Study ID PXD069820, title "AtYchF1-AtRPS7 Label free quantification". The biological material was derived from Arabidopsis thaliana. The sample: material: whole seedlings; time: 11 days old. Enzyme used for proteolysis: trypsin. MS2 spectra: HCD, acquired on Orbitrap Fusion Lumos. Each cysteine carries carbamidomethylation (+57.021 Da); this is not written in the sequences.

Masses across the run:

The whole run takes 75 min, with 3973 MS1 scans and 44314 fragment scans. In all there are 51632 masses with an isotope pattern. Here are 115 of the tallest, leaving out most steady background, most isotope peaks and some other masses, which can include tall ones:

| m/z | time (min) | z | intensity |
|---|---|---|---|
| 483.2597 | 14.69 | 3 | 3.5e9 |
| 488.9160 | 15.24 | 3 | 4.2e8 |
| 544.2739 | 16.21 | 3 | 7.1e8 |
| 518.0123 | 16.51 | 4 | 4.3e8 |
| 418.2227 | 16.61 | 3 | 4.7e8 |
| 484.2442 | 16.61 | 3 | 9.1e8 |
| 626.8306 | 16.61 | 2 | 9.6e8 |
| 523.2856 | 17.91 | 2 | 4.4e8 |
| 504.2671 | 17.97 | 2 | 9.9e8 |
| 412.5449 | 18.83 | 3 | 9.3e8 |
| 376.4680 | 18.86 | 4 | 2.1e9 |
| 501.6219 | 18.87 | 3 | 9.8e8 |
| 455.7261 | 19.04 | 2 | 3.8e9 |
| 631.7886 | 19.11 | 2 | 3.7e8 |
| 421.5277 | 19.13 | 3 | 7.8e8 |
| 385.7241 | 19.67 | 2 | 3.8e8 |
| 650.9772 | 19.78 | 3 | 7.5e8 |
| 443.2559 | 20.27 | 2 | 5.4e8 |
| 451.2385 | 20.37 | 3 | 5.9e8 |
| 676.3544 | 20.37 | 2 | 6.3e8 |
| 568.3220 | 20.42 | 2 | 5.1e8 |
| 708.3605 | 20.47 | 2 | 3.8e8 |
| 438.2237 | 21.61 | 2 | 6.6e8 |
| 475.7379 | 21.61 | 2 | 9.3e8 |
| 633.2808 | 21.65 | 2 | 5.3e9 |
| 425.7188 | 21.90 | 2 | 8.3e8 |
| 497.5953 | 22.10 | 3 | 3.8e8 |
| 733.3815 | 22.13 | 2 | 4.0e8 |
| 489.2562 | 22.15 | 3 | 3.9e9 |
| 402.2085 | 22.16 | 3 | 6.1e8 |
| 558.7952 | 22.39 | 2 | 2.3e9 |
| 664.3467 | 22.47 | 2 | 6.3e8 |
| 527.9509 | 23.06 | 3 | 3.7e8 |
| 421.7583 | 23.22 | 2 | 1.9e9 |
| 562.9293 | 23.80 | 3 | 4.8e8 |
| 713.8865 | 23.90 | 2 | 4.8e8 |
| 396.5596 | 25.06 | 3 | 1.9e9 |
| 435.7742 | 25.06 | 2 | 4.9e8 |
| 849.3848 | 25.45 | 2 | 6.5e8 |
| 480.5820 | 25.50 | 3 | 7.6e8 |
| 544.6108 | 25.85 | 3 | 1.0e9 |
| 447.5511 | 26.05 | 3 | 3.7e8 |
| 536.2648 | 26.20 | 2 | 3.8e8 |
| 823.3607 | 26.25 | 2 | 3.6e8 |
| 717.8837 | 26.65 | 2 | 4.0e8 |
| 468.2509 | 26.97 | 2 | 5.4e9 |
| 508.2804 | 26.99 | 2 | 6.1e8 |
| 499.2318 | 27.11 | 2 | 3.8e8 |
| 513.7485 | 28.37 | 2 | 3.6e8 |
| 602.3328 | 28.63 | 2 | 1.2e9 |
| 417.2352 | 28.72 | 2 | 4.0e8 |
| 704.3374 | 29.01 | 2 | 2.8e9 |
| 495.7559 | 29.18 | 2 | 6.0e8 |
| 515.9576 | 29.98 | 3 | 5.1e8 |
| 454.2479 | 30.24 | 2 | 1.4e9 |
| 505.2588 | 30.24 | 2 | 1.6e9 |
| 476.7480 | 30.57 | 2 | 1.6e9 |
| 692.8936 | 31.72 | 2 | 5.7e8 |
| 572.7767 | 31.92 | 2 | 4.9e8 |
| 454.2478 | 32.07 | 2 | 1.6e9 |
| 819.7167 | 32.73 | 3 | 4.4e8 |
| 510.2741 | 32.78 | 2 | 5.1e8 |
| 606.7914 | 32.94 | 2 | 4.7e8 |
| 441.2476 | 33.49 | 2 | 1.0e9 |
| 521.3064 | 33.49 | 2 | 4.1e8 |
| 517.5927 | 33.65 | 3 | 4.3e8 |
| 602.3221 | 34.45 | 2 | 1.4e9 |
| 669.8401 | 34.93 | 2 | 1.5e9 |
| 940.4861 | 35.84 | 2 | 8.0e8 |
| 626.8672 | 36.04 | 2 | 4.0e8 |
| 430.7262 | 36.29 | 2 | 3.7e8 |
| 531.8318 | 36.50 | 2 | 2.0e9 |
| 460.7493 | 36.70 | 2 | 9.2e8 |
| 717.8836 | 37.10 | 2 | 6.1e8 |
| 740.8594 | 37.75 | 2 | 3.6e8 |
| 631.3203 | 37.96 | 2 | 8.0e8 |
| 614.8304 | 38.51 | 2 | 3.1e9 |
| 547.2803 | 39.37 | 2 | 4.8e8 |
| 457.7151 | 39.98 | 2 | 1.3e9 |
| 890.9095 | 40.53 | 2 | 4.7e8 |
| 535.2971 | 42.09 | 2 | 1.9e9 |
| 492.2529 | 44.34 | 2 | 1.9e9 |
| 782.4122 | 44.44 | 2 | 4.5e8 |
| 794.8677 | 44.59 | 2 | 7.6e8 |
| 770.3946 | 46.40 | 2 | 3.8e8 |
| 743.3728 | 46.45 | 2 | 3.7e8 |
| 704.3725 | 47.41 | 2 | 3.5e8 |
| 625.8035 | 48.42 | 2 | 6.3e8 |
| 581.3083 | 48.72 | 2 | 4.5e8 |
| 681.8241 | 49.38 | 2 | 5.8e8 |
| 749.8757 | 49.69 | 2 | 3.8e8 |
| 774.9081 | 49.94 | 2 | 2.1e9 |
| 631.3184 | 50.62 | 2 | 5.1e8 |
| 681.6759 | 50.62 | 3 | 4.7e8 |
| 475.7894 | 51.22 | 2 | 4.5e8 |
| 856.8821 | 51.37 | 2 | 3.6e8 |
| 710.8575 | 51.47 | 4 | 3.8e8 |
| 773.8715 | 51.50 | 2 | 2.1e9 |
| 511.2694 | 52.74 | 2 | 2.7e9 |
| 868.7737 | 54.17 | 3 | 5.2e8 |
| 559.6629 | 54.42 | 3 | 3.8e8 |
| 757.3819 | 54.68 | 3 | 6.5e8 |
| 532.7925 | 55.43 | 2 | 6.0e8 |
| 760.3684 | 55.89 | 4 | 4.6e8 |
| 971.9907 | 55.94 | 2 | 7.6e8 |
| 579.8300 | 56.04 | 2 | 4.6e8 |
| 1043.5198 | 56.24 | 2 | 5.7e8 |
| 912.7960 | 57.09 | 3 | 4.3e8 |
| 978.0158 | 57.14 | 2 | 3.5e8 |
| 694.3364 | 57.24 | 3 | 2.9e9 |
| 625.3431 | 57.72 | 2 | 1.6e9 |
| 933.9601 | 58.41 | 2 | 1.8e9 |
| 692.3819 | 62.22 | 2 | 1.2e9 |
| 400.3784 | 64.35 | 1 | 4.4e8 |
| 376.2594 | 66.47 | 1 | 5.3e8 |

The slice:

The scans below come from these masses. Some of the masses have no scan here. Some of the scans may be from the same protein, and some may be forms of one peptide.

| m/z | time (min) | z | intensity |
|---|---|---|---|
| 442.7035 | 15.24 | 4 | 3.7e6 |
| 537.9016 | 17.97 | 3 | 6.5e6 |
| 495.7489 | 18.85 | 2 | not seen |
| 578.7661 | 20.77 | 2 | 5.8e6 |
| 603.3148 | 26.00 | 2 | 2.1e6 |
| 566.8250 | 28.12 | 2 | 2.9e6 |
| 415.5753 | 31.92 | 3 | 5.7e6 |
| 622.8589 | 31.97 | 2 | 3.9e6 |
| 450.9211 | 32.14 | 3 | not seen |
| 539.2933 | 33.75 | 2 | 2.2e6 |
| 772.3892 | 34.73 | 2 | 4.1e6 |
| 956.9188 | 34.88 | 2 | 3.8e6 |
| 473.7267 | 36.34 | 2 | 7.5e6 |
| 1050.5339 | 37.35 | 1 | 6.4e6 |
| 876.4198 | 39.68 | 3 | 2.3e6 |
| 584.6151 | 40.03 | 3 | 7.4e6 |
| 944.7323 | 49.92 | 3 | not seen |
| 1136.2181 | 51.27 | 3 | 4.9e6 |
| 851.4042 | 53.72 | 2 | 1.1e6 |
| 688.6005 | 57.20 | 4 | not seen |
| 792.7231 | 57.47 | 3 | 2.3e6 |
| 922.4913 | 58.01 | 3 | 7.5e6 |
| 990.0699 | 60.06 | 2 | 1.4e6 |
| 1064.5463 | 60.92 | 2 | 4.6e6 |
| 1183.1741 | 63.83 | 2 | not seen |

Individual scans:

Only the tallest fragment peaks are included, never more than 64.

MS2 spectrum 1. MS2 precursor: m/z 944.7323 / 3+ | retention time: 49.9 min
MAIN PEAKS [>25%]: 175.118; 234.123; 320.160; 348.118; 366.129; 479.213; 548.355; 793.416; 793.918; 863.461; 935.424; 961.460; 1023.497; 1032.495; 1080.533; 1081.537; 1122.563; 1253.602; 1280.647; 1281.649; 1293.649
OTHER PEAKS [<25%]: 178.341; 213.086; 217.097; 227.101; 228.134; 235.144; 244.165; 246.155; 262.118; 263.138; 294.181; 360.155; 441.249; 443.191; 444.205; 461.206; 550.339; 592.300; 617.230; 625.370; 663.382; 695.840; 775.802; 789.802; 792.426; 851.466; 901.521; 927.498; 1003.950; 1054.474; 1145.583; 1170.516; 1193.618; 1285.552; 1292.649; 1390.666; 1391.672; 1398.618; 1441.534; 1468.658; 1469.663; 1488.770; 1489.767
Top candidate: NFDDTMTHGGYSDHMVCAEDFIIR isolated at M+1 [99%]
From: Cinnamyl alcohol dehydrogenase 7 (CAD7, Q02971)
Fragment assignments: y1 at 175.12, y4 at 548.36, y5 at 663.38, y6 at 792.43, y7 at 863.46, y8 at 1023.50, y9 at 1122.56, y10 at 1253.60, y11 at 1390.67, y11 2+ at 695.84, y16 2+ at 935.42, y17 2+ at 1003.95, y18 2+ at 1054.47, y20 2+ at 1170.52, y22 2+ at 1285.55, b2 at 262.12, b13 at 1441.53, b14 2+ at 789.80, a2 at 234.12, internal YSD-H2O at 348.12, internal YSD at 366.13, y11 iso1 at 1391.67

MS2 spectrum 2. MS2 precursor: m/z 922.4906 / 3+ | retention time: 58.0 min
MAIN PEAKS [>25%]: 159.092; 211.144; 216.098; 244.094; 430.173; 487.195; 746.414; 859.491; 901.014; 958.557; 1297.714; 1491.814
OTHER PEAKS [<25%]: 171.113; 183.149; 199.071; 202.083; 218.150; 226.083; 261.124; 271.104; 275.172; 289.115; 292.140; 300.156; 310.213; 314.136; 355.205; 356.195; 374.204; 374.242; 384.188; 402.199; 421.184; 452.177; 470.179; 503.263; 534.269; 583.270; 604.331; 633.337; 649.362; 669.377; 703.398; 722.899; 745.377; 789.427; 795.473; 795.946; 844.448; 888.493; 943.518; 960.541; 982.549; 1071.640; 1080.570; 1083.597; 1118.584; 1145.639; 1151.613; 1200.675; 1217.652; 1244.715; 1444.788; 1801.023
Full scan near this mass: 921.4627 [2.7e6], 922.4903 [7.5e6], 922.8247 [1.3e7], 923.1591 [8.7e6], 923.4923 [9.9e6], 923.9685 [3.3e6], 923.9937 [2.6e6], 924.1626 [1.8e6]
Top candidate: NEWGLTTYPLVPGHEIVGVVTEVGAK [99%]
From: Cinnamyl alcohol dehydrogenase 7 (CAD7, Q02971)
Fragment assignments: y2 at 218.15, y3 at 275.17, y4 at 374.24, y6 at 604.33, y7 at 703.40, y9 at 859.49, y10 at 958.56, y11 at 1071.64, y12 at 1200.68, y13 2+ at 669.38, y15 at 1491.81, y15 2+ at 746.41, y16 2+ at 795.95, y18 at 1801.02, y18 2+ at 901.01, y19 2+ at 982.55, y21 2+ at 1083.60, b2 at 244.09, b3 at 430.17, b4 at 487.20, b2-H2O at 226.08, a2 at 216.10, internal GL at 171.11, internal PL-CO at 183.15, internal PL at 211.14, internal YP at 261.12, internal PGH at 292.14, internal PLV at 310.21, internal PGHE at 421.18, internal PGHEI at 534.27, internal PGHEIV at 633.34, imm W at 159.09

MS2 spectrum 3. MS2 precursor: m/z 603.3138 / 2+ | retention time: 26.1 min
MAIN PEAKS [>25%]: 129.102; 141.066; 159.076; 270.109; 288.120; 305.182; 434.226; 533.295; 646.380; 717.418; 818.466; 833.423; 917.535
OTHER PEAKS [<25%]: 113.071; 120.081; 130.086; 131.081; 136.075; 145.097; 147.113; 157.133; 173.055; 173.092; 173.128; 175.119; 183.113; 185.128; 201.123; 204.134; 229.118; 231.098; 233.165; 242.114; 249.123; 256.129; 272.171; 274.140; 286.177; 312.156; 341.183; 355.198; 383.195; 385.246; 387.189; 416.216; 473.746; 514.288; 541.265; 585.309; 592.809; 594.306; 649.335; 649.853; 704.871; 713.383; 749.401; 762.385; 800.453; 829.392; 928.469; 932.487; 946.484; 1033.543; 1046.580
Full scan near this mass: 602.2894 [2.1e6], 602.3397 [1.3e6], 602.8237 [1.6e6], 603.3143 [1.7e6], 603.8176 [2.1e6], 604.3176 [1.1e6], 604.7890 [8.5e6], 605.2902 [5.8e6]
Top candidate: TATVAINCLDK [99%]
From: Aldehyde dehydrogenase family 3 member F1 (ALDH3F1, Q70E96)
Fragment assignments: y1 at 147.11, y6 at 762.39, y7 at 833.42, y8 at 932.49, y9 at 1033.54, b2 at 173.09, b3 at 274.14, y1-H2O at 129.10, y1-NH3 at 130.09, b3-H2O at 256.13, b4-H2O at 355.20, a2 at 145.10, prec-H2O 2+ at 594.31

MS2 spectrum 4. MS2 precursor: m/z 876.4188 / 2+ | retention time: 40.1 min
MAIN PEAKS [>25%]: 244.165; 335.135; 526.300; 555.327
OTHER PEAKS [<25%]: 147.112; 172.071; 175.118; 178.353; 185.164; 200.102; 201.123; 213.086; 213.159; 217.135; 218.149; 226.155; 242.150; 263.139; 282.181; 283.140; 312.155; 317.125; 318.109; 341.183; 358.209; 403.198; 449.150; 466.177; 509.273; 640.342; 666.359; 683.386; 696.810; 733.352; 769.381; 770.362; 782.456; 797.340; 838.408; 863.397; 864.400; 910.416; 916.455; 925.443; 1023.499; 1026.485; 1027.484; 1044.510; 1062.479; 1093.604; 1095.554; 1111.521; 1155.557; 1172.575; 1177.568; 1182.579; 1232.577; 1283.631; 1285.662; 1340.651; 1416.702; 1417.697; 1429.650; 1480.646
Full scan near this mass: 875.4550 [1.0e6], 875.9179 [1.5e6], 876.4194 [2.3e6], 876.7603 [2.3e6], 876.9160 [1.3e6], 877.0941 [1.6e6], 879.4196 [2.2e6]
Top candidate: VLFCGICHTDLSMAK [90%]
From: Cinnamyl alcohol dehydrogenase 7 (CAD7, Q02971)
Fragment assignments: y1 at 147.11, y2 at 218.15, y9 at 1062.48, y11 at 1232.58, y12 2+ at 696.81, b2 at 213.16, y2-NH3 at 201.12, a2 at 185.16
Likely also present: VTVLGTSGLSGSYVEQR (2+), giving y1 at 175.12, y7 at 838.41, y8 at 925.44, y11 at 1182.58, y13 at 1340.65

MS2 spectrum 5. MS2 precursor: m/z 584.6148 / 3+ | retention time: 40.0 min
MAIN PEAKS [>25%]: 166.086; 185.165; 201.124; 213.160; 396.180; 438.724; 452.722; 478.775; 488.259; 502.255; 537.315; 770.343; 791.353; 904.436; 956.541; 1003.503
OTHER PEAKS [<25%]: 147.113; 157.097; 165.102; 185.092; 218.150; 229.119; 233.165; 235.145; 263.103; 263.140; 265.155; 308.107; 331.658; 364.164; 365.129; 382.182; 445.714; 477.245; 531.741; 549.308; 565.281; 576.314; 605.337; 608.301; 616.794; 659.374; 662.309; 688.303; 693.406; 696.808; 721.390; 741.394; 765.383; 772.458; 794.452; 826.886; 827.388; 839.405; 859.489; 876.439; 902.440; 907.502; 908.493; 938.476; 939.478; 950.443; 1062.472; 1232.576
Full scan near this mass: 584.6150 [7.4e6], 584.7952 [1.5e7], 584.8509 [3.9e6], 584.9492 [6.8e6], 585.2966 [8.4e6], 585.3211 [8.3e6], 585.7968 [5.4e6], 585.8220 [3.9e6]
The same neutral mass as scan 4, in a different charge state and at about the same time. Recurring here: scan 4's b2, y1, y2, y9, y11 and y12 2+.
Top candidate: VLFCGICHTDLSMAK [99%]
From: Cinnamyl alcohol dehydrogenase 7 (CAD7, Q02971)
Fragment assignments: y1 at 147.11, y2 at 218.15, y5 at 549.31, y7 at 765.38, y8 at 902.44, y9 at 1062.47, y9 2+ at 531.74, y11 at 1232.58, y11 2+ at 616.79, y12 2+ at 696.81, y13 2+ at 770.34, y14 2+ at 826.89, b2 at 213.16, y2-NH3 at 201.12, a2 at 185.17, internal FCG at 365.13, y14 2+ iso1 at 827.39

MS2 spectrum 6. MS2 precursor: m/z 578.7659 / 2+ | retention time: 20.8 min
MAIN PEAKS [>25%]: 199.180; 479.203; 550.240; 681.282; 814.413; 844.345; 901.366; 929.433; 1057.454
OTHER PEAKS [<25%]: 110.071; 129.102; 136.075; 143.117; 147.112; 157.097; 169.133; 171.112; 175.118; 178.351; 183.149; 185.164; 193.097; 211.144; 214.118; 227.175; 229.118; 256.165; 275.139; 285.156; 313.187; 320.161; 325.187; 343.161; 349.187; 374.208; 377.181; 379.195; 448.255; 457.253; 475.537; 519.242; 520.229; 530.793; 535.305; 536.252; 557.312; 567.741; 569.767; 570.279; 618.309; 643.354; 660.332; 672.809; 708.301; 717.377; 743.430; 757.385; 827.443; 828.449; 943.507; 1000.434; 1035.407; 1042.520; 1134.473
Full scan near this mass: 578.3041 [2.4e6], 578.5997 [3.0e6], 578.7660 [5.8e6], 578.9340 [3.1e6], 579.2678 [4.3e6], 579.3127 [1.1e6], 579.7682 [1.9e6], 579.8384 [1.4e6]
Top candidate: VGVGYMAGSCR [99%]
From: Cinnamyl alcohol dehydrogenase 7 (CAD7, Q02971)
Fragment assignments: y1 at 175.12, y4 at 479.20, y5 at 550.24, y6 at 681.28, y7 at 844.35, y8 at 901.37, y9 at 1000.43, y10 at 1057.45, b2 at 157.10, b3 at 256.17, b4 at 313.19, y10-H2O 2+ at 520.23, a2 at 129.10, internal GVG at 214.12, internal VGY at 320.16, internal GVGY at 377.18, imm Y at 136.08
Likely also present: ILDGPPGTTER (2+), giving b2 at 227.18, y6 at 660.33, y7 at 757.39, y9 at 929.43, y10 at 1042.52

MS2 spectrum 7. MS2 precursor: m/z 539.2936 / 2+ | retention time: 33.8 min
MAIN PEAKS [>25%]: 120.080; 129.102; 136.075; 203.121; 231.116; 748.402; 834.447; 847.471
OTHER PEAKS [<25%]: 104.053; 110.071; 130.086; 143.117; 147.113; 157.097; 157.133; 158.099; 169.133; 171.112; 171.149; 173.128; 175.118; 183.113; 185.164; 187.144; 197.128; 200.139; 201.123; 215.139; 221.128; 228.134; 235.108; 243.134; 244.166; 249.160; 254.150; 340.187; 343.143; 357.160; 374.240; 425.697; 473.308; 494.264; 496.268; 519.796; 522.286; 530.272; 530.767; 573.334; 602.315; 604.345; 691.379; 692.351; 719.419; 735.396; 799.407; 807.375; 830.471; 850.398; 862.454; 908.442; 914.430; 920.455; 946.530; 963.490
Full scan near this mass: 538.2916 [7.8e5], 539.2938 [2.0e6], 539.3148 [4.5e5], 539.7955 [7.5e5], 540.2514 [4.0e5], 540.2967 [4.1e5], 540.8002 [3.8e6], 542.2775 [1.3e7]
Top candidate: MVVGSMVGGIK [99%]
From: Cinnamyl alcohol dehydrogenase 7 (CAD7, Q02971)
Fragment assignments: y1 at 147.11, y4 at 374.24, y5 at 473.31, y6 at 604.35, y7 at 691.38, y8 at 748.40, y9 at 847.47, y10 at 946.53, b2 at 231.12, y1-H2O at 129.10, y1-NH3 at 130.09, a2 at 203.12, internal GI-CO at 143.12, internal VG at 157.10, internal GI at 171.11, internal GGI at 228.13, imm M at 104.05

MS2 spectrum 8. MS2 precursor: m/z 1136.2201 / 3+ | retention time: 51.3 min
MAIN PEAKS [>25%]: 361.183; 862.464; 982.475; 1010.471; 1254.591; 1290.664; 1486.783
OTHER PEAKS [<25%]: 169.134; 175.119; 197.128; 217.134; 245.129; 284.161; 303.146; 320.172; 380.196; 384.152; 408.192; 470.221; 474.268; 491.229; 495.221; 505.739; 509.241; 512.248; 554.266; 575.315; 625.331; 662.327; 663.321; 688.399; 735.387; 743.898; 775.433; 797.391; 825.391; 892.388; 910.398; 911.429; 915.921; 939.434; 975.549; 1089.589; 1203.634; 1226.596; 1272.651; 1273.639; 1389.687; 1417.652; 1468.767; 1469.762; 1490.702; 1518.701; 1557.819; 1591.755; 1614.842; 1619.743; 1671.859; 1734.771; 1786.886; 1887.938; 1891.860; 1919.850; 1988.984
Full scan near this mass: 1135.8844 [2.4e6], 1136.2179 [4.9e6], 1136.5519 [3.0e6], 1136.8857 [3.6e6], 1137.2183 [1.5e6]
Top candidate: unidentified

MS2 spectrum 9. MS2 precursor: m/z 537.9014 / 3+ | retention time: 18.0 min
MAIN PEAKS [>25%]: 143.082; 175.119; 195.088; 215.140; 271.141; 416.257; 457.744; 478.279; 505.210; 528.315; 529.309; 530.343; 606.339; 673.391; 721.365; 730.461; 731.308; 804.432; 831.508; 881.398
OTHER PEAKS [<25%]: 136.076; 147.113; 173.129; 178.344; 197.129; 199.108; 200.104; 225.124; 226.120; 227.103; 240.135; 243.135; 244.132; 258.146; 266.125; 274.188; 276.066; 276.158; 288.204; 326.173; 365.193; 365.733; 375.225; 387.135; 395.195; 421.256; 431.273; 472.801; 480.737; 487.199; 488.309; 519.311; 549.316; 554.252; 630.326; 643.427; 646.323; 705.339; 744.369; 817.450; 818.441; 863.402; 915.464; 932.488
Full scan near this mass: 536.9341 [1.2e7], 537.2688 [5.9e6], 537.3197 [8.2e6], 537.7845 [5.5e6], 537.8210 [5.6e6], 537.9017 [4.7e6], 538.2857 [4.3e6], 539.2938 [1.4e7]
Top candidate: KDTCPECDGAGFVR [99%]
From: Transmembrane protein (AN1_LOCUS21006, A0A654FXJ4)
Fragment assignments: y1 at 175.12, y2 at 274.19, y3 at 421.26, y4 at 478.28, y5 at 549.32, y6 at 606.34, y7 at 721.37, y8 at 881.40, y10 2+ at 554.25, b2 at 244.13, b4 at 505.21, b6 at 731.31, b2-H2O at 226.12, b2-NH3 at 227.10, b4-H2O at 487.20, internal CPE at 387.14
Likely also present: AAQMGQIVEK (2+), giving b2 at 143.08, y1 at 147.11, b3 at 271.14, y2 at 276.16, y3 at 375.23, y4 at 488.31, y6 at 673.39, y7 at 804.43, y8 at 932.49

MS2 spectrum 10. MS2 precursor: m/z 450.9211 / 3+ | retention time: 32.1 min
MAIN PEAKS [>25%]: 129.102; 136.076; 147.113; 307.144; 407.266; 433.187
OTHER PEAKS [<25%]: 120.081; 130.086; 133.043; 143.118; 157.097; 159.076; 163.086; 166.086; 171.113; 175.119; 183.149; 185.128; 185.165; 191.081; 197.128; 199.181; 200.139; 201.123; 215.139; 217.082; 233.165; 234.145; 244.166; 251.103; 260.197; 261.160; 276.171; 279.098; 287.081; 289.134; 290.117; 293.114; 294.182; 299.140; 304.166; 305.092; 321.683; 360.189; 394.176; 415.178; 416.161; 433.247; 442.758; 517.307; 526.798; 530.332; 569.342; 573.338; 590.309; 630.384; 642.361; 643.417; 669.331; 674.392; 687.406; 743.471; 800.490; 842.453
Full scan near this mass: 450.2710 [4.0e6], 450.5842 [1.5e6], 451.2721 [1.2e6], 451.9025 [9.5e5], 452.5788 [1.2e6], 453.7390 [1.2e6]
Top candidate: KAQIGAIYEMVK [90%]
From: Aldehyde dehydrogenase family 3 member F1 (ALDH3F1, Q70E96)
Fragment assignments: y1 at 147.11, y5 at 669.33, b2 at 200.14, b6 at 569.34, y1-H2O at 129.10, y1-NH3 at 130.09, y3-NH3 at 360.19, b6-H2O 2+ at 276.17, imm Y at 136.08

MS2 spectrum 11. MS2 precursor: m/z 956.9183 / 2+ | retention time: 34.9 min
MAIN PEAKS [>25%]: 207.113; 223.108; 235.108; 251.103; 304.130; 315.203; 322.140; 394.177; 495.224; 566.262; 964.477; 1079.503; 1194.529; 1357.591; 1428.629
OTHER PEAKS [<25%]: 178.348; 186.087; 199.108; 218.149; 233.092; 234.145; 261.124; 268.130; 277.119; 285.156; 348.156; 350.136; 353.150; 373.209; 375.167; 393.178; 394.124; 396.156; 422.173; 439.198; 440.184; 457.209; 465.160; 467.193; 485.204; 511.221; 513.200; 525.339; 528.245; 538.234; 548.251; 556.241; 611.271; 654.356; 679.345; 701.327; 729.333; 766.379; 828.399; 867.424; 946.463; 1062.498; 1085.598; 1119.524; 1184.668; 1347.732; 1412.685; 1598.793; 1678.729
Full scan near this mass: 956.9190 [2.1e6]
Top candidate: AYSYAYDDPTSIATCSK [99%]
From: Thaumatin-like protein (At1g18250, P50699)
Fragment assignments: y2 at 234.15, y3 at 394.18, y4 at 495.22, y5 at 566.26, y6 at 679.35, y7 at 766.38, y8 at 867.42, y9 at 964.48, y10 at 1079.50, y11 at 1194.53, y12 at 1357.59, y13 at 1428.63, y15 at 1678.73, b2 at 235.11, b3 at 322.14, b4 at 485.20, b5 at 556.24, y5-H2O at 548.25, y9-H2O at 946.46, b3-H2O at 304.13, b4-H2O at 467.19, b5-H2O at 538.23, a2 at 207.11, a4 at 457.21, a5 at 528.25, internal PT at 199.11, internal YS-CO at 223.11, internal YS-H2O at 233.09, internal YS at 251.10, internal AYD at 350.14, internal TSIA at 373.21, internal YDD at 394.12, internal AYDD at 465.16, internal YAYD at 513.20

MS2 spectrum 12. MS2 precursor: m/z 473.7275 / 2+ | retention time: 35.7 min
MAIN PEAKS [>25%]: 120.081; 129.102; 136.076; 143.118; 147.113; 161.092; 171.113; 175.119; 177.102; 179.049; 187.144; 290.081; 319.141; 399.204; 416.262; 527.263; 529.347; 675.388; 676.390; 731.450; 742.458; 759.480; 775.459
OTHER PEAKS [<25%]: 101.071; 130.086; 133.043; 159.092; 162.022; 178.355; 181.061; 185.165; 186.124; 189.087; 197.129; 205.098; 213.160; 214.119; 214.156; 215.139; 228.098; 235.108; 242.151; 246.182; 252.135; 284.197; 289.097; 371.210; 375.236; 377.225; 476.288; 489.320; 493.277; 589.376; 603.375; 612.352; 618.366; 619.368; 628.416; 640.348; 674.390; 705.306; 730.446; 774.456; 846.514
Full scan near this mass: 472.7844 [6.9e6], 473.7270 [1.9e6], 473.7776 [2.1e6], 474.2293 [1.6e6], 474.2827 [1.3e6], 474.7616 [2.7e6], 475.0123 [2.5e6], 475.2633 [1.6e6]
Top candidate: QLPPGFQC [98%]
From: hypothetical protein (At1g12090, A0A178W1A4)
Fragment assignments: y1 at 179.05, y6 at 705.31, b2 at 242.15, b5 at 493.28, b6 at 640.35, y2-H2O at 289.10, y2-NH3 at 290.08, a1 at 101.07, a2 at 214.16, a6 at 612.35, imm F at 120.08, imm C(cam) at 133.04

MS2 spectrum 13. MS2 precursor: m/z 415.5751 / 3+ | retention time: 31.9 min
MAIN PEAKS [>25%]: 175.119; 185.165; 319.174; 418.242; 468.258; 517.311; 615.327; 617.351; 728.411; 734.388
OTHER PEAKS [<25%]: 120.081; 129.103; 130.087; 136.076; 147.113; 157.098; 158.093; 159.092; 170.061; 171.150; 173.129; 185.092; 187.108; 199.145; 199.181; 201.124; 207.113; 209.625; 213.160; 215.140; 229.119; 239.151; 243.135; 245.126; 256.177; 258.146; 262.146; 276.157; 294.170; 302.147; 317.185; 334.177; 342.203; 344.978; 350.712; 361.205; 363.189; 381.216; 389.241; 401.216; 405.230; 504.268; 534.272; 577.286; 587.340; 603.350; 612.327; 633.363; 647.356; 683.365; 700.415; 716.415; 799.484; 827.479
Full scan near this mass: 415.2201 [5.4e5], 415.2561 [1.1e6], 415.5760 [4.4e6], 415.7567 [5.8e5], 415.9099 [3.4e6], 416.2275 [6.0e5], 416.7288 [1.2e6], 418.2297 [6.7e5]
Top candidate: VRPDFLVVGSR [99%]
From: Universal stress protein A-like protein (At3g01520, Q8LGG8)
Fragment assignments: y1 at 175.12, y3 at 319.17, y4 at 418.24, y4 2+ at 209.63, y5 at 517.31, b2 at 256.18, b4 at 468.26, b5 at 615.33, b6 at 728.41, b7 at 827.48, y1-NH3 at 158.09, y2-NH3 at 245.13, y3-NH3 at 302.15, y4-NH3 at 401.22, b2-NH3 at 239.15, b2-NH3 2+ at 120.08, a6 at 700.42, a7 at 799.48, internal VG-CO at 129.10, internal VG at 157.10, internal VV-CO at 171.15, internal LV-CO at 185.17, internal VV at 199.15, internal LV at 213.16

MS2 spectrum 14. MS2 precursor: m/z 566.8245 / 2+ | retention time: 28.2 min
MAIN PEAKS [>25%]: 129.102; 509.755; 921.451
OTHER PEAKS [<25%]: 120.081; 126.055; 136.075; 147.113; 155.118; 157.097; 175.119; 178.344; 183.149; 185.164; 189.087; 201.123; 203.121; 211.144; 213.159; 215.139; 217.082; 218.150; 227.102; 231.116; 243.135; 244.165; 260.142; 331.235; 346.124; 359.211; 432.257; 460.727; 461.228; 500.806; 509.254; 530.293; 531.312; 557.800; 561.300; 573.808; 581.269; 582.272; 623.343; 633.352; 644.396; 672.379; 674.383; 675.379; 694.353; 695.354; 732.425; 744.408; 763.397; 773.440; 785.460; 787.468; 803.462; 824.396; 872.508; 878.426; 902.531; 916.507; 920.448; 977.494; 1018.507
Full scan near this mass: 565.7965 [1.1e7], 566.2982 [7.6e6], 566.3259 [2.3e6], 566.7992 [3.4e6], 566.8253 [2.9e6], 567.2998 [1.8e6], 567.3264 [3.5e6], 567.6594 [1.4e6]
Top candidate: VMVAVNASTIK [90%]
From: Universal stress protein A-like protein (At3g01520, Q8LGG8)
Fragment assignments: y1 at 147.11, y6 at 633.35, y7 at 732.43, y8 at 803.46, y9 at 902.53, b2 at 231.12, y1-H2O at 129.10, a2 at 203.12
Likely also present: MKVEIAELAK (2+), giving y2 at 218.15, b2 at 260.14, y3 at 331.24, b3 at 359.21, y5 at 531.31, y6 at 644.40, b6 at 672.38, y7 at 773.44, y8 at 872.51

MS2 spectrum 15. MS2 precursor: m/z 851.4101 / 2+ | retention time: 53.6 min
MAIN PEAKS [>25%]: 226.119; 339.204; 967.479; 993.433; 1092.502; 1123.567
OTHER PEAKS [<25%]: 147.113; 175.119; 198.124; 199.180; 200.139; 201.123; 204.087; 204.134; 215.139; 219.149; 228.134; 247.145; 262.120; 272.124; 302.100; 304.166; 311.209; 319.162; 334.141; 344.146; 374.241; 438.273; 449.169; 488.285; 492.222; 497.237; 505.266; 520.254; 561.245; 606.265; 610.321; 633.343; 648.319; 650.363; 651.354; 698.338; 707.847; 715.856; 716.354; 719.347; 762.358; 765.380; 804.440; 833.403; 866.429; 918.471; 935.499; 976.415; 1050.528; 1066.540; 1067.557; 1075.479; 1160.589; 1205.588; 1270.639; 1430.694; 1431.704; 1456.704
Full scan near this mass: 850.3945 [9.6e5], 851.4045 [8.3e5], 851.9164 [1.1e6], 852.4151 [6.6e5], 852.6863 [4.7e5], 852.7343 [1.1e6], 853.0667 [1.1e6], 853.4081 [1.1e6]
Top candidate: (+43.01)-DLPQIVCANCNGLGK [85%]; or something unlisted [15%]
From: Transmembrane protein (AN1_LOCUS21006, A0A654FXJ4)
Fragment assignments: y1 at 147.11, y2 at 204.13, y4 at 374.24, y5 at 488.29, y6 at 648.32, y7 at 762.36, y8 at 833.40, y9 at 993.43, y10 at 1092.50, y11 at 1205.59, y13 at 1430.69, y13 2+ at 715.86, b2 at 272.12, b4 at 497.24, b5 at 610.32, y9-NH3 at 976.42, y10-NH3 at 1075.48, internal GLG at 228.13, internal LPQ at 339.20, internal PQIV at 438.27, y13 2+ iso1 at 716.35, y13 iso1 at 1431.70

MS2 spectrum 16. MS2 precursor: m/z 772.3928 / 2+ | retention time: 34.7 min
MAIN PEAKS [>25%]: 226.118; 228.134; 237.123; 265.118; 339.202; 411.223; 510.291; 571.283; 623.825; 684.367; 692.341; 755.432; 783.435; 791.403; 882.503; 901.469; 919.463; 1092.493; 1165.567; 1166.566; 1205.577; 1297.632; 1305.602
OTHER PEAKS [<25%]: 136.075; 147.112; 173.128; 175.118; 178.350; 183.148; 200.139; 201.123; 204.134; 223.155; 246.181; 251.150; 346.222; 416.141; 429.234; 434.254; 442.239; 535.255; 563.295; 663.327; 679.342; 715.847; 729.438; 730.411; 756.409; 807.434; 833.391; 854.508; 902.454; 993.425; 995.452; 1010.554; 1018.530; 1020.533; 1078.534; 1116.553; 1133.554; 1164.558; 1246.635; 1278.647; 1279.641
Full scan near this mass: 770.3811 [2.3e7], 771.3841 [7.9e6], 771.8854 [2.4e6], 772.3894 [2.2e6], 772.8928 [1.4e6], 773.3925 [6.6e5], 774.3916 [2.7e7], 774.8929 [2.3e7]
Relative to scan 15, this peptide measures about 158.03 Da lighter. The peaks in common include scan 15's y1, y2, y8, y9, y10, y11 and y13 2+. Shifted by that mass: scan 15's b4 to 339.20 (b3 here).
Top candidate: LPQIVCANCNGLGK [90%]
From: Transmembrane protein (AN1_LOCUS21006, A0A654FXJ4)
Fragment assignments: y1 at 147.11, y2 at 204.13, y8 at 833.39, y9 at 993.43, y10 at 1092.49, y11 at 1205.58, y13 2+ at 715.85, b3 at 339.20, a2 at 183.15

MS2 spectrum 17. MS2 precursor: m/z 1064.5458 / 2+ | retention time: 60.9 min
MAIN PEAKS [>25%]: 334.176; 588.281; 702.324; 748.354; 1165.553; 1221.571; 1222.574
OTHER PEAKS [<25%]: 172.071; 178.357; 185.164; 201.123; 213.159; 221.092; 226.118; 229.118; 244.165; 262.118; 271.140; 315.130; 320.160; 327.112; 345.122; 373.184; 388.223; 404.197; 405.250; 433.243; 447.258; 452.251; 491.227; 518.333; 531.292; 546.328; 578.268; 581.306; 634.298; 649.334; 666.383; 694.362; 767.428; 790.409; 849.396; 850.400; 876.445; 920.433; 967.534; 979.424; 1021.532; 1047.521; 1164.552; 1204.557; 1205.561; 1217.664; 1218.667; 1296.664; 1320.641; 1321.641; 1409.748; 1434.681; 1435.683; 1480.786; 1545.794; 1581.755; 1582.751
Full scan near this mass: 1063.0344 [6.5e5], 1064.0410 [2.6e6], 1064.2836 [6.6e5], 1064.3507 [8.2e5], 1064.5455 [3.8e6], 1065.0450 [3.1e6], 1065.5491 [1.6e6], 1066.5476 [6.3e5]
Top candidate: ASNFDIALDDVSITTLTFGK [90%]
From: Prohibitin-2, mitochondrial (PHB2, Q9ZNT7)
Fragment assignments: y4 at 452.25, y6 at 666.38, y7 at 767.43, y12 at 1296.66, y13 at 1409.75, y14 at 1480.79, y3-NH3 at 334.18
Likely also present: LVYGLFNVGPFAFNPSCPK (2+), giving b2 at 213.16, y2 at 244.17, y3 at 404.20, b4 at 433.24, y4 at 491.23, b5 at 546.33, y5 at 588.28, y6 at 702.32, y7 at 849.40, y8 at 920.43, y10 at 1164.55, y11 at 1221.57, y12 at 1320.64, y13 at 1434.68, y14 at 1581.76

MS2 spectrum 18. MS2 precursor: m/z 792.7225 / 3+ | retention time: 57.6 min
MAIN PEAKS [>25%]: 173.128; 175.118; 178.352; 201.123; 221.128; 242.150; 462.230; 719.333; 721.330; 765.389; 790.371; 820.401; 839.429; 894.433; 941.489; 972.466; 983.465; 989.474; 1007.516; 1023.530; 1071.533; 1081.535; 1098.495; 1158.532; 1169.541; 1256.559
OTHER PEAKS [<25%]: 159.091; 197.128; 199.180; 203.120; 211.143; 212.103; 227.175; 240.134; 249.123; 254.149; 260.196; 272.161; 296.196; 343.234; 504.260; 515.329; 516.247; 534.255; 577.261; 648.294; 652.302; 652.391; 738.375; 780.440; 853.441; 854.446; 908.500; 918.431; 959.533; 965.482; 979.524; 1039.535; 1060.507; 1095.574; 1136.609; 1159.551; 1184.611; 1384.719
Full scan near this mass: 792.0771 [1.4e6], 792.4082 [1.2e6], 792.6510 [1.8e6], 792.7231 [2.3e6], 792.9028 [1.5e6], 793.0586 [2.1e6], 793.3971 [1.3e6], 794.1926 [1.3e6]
Top candidate: HNITADIELISADYVNTAMER [99%]
From: Cinnamyl alcohol dehydrogenase 7 (CAD7, Q02971) (or a close relative)
Fragment assignments: y1 at 175.12, y6 at 721.33, y7 at 820.40, y8 at 983.47, y9 at 1098.50, y10 at 1169.54, y11 at 1256.56, b6 at 652.30, b7 at 765.39, b8 at 894.43, b9 at 1007.52, b9 2+ at 504.26, a9 at 979.52, internal ISA-H2O at 254.15, internal ISA at 272.16
Likely also present: HFLPIMNPGGASISLTYIASER (3+), giving y4 at 462.23, y6 at 738.38, y7 at 839.43, b7 at 853.44, y9 at 1039.54

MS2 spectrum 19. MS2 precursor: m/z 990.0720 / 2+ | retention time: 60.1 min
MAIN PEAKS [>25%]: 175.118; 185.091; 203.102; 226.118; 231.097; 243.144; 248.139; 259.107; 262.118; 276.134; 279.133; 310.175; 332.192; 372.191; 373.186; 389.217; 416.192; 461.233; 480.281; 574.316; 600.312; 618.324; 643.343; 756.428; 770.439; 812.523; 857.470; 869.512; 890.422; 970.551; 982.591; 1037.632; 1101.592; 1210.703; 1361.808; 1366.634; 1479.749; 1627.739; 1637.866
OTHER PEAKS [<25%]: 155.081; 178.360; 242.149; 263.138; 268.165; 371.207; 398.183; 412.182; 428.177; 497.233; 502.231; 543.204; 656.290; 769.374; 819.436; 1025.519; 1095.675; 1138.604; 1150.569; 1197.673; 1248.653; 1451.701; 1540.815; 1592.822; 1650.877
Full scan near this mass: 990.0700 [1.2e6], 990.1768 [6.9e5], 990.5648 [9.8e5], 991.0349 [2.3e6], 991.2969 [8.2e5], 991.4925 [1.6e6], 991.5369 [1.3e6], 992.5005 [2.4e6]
Top candidate: (+42.01)-SFNKVPNIPGAPALSALLK [60%]; or something unlisted [40%]
From: Prohibitin-2, mitochondrial (PHB2, Q9ZNT7), if the peptide is right
Fragment assignments: y8 at 812.52, y11 at 1037.63, y14 at 1361.81, b5 at 618.32, b2-H2O at 259.11, b4-NH3 at 502.23, b5-H2O at 600.31, b11-NH3 at 1150.57
Likely also present: QFLLGSSFMISPVLEQGK (2+), giving b2 at 276.13, y3 at 332.19, b3 at 389.22, y4 at 461.23, y5 at 574.32, y7 at 770.44, y8 at 857.47, y9 at 970.55, y10 at 1101.59, y14 at 1479.75

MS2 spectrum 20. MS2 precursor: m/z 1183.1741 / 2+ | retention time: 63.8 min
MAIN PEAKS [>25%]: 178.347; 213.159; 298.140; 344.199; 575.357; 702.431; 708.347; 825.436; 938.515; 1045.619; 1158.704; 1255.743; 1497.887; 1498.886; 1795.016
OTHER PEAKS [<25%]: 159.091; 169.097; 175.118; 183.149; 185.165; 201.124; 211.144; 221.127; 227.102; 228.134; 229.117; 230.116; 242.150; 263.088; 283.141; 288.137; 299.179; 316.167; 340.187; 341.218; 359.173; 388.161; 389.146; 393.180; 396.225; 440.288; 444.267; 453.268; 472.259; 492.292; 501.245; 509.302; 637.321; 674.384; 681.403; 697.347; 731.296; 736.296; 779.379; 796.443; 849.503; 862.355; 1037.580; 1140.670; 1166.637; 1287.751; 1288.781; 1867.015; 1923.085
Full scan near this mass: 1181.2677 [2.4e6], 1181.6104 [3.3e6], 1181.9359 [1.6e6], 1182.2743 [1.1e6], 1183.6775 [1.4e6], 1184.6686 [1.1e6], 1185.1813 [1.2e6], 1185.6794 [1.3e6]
Top candidate: LVMVGAPAEPLELPVFPLIFGR [99%]
From: Cinnamyl alcohol dehydrogenase 7 (CAD7, Q02971)
Fragment assignments: y1 at 175.12, y4 at 492.29, y6 at 702.43, y7 at 849.50, y9 at 1045.62, y10 at 1158.70, y11 at 1287.75, y13 at 1497.89, y16 at 1795.02, y18 at 1923.09, b2 at 213.16, b3 at 344.20, a2 at 185.17, internal VGA at 228.13, internal MVG at 288.14, internal PAE at 298.14, internal EPL at 340.19, internal MVGA at 359.17, internal PLEL at 453.27, internal PAEPLE at 637.32, y13 iso1 at 1498.89

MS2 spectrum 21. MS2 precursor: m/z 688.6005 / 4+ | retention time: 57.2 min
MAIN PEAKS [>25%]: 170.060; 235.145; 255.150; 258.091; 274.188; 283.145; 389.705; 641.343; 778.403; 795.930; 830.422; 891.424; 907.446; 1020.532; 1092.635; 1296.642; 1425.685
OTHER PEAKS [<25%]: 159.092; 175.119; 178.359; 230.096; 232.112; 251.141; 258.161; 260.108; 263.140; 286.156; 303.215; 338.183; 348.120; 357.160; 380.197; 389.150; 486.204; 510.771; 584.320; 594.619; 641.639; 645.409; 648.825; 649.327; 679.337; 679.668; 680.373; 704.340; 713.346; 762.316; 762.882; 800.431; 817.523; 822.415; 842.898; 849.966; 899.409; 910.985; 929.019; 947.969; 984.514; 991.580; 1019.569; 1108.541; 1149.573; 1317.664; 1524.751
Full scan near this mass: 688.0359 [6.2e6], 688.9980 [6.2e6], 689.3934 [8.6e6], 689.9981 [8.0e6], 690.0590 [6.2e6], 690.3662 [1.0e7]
Top candidate: VYPEGTHFMVPWFERPIIYDVR [90%]
From: Prohibitin-2, mitochondrial (PHB2, Q9ZNT7)
Fragment assignments: y1 at 175.12, y2 at 274.19, y12 2+ at 795.93, y14 2+ at 910.99, y15 2+ at 984.51, y20 3+ at 830.42, b2 at 263.14, y21-H2O 2+ at 1317.66, a2 at 235.15, imm W at 159.09

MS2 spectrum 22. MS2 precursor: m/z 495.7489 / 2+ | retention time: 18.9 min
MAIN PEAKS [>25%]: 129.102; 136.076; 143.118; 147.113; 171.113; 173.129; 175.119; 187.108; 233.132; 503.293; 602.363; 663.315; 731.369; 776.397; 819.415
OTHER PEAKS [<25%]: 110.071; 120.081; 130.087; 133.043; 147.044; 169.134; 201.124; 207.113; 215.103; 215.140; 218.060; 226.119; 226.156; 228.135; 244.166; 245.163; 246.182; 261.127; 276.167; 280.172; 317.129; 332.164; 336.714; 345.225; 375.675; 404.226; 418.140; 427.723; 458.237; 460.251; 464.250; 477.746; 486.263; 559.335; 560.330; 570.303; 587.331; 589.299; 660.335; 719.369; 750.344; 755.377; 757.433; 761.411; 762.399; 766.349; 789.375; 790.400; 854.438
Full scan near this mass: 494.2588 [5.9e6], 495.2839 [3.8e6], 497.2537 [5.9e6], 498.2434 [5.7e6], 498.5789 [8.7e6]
Top candidate: DVICQEVK [95%]
From: Universal stress protein A-like protein (At3g01520, Q8LGG8)
Fragment assignments: y1 at 147.11, y2 at 246.18, y5 at 663.32, y5 2+ at 332.16, y6 at 776.40, b2 at 215.10, y1-H2O at 129.10, y1-NH3 at 130.09, a2 at 187.11, imm C(cam) at 133.04
Likely also present: GIGCVVQTR (2+), giving b2 at 171.11, y1 at 175.12, b3 at 228.14, y2 at 276.17, y3 at 404.23, y4 at 503.29, y5 at 602.36, y6 at 762.40, y7 at 819.42

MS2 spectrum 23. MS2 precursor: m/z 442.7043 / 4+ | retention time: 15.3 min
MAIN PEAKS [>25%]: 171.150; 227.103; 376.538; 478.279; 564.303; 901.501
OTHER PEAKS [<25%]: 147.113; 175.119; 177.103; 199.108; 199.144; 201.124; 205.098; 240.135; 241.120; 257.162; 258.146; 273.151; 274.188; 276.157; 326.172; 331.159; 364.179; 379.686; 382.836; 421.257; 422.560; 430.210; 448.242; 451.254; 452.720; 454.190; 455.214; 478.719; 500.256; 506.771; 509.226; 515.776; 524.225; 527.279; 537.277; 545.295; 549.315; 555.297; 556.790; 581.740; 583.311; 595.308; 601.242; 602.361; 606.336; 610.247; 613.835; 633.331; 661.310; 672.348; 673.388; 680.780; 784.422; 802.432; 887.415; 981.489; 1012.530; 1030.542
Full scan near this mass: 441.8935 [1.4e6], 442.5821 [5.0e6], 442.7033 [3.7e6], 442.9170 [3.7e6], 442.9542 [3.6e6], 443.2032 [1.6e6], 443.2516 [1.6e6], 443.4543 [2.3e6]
Relative to scan 9, the neutral mass is about 156.11 Da heavier. Recurring here: scan 9's y1, y2, y3, y4, y5 and y6. Moved by the same mass: that scan's b4 to 661.31 (b5 here), b6 to 887.42 (b7 here).
Top candidate: RKDTCPECDGAGFVR [99%]
From: Transmembrane protein (AN1_LOCUS21006, A0A654FXJ4)
Fragment assignments: y1 at 175.12, y2 at 274.19, y3 at 421.26, y4 at 478.28, y5 at 549.32, y6 at 606.34, b5 at 661.31, b5 2+ at 331.16, b6 2+ at 379.69, b7 at 887.42, b8 2+ at 524.23, b9 2+ at 581.74, b10 2+ at 610.25, y2-NH3 at 257.16, b10-H2O 2+ at 601.24

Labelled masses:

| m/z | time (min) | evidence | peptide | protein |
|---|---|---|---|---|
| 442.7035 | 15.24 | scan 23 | RKDTCPECDGAGFVR | Transmembrane protein (A0A654FXJ4) |
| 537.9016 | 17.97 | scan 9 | KDTCPECDGAGFVR | Transmembrane protein (A0A654FXJ4) |
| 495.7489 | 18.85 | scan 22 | DVICQEVK | At3g01520 |
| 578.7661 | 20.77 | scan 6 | VGVGYMAGSCR | CAD7 |
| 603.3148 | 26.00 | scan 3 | TATVAINCLDK | ALDH3F1 |
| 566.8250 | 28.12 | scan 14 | VMVAVNASTIK | At3g01520 |
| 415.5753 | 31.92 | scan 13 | VRPDFLVVGSR | At3g01520 |
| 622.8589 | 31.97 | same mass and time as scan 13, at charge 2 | VRPDFLVVGSR | At3g01520 |
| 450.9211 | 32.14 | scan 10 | KAQIGAIYEMVK | ALDH3F1 |
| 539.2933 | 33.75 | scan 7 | MVVGSMVGGIK | CAD7 |
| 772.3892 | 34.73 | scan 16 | LPQIVCANCNGLGK | Transmembrane protein (A0A654FXJ4) |
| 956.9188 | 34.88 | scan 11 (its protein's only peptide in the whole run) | AYSYAYDDPTSIATCSK | At1g18250 (rests on one peptide) |
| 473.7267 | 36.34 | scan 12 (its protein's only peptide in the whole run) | QLPPGFQC | hypothetical protein (A0A178W1A4) (rests on one peptide) |
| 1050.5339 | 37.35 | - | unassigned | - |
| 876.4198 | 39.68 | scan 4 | VLFCGICHTDLSMAK | CAD7 |
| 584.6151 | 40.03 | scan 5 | VLFCGICHTDLSMAK | CAD7 |
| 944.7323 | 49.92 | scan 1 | NFDDTMTHGGYSDHMVCAEDFIIR isolated at M+1 | CAD7 |
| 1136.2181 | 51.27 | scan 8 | unassigned | - |
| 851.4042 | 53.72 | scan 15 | (+43.01)-DLPQIVCANCNGLGK | Transmembrane protein (A0A654FXJ4) |
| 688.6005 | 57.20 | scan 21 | VYPEGTHFMVPWFERPIIYDVR | PHB2 |
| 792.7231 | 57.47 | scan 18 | HNITADIELISADYVNTAMER | CAD7 (or a close relative) |
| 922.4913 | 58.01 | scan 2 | NEWGLTTYPLVPGHEIVGVVTEVGAK | CAD7 |
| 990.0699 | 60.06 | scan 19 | (+42.01)-SFNKVPNIPGAPALSALLK (uncertain) | PHB2, if the peptide is right |
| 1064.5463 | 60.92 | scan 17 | ASNFDIALDDVSITTLTFGK | PHB2 |
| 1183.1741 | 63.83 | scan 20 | LVMVGAPAEPLELPVFPLIFGR | CAD7 |

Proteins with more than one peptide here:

- Scans 1, 2, 4, 5, 6, 7, 18 and 20: 7 peptides of Cinnamyl alcohol dehydrogenase 7 (CAD7, Q02971). These scans cover residues 40-80, 90-100, 124-147, 270-291, 293-303 and 315-335 of its 357 residues. 1 of the peptides could also come from a close relative.
- Scans 3 and 10: 2 peptides of Aldehyde dehydrogenase family 3 member F1 (ALDH3F1, Q70E96). These scans cover residues 31-42 and 74-84 of its 484 residues.
- Scans 9, 15, 16 and 23: 4 peptides of Transmembrane protein (AN1_LOCUS21006, A0A654FXJ4). These scans cover residues 80-94 and 108-122 of its 129 residues.
- Scans 13, 14 and 22: 3 peptides of Universal stress protein A-like protein (At3g01520, Q8LGG8). These scans cover residues 8-18, 114-121 and 123-133 of its 175 residues.
- Scans 17 and 21: 2 peptides of Prohibitin-2, mitochondrial (PHB2, Q9ZNT7). These scans cover residues 58-79 and 167-186 of its 286 residues. Scan 19 may belong here too.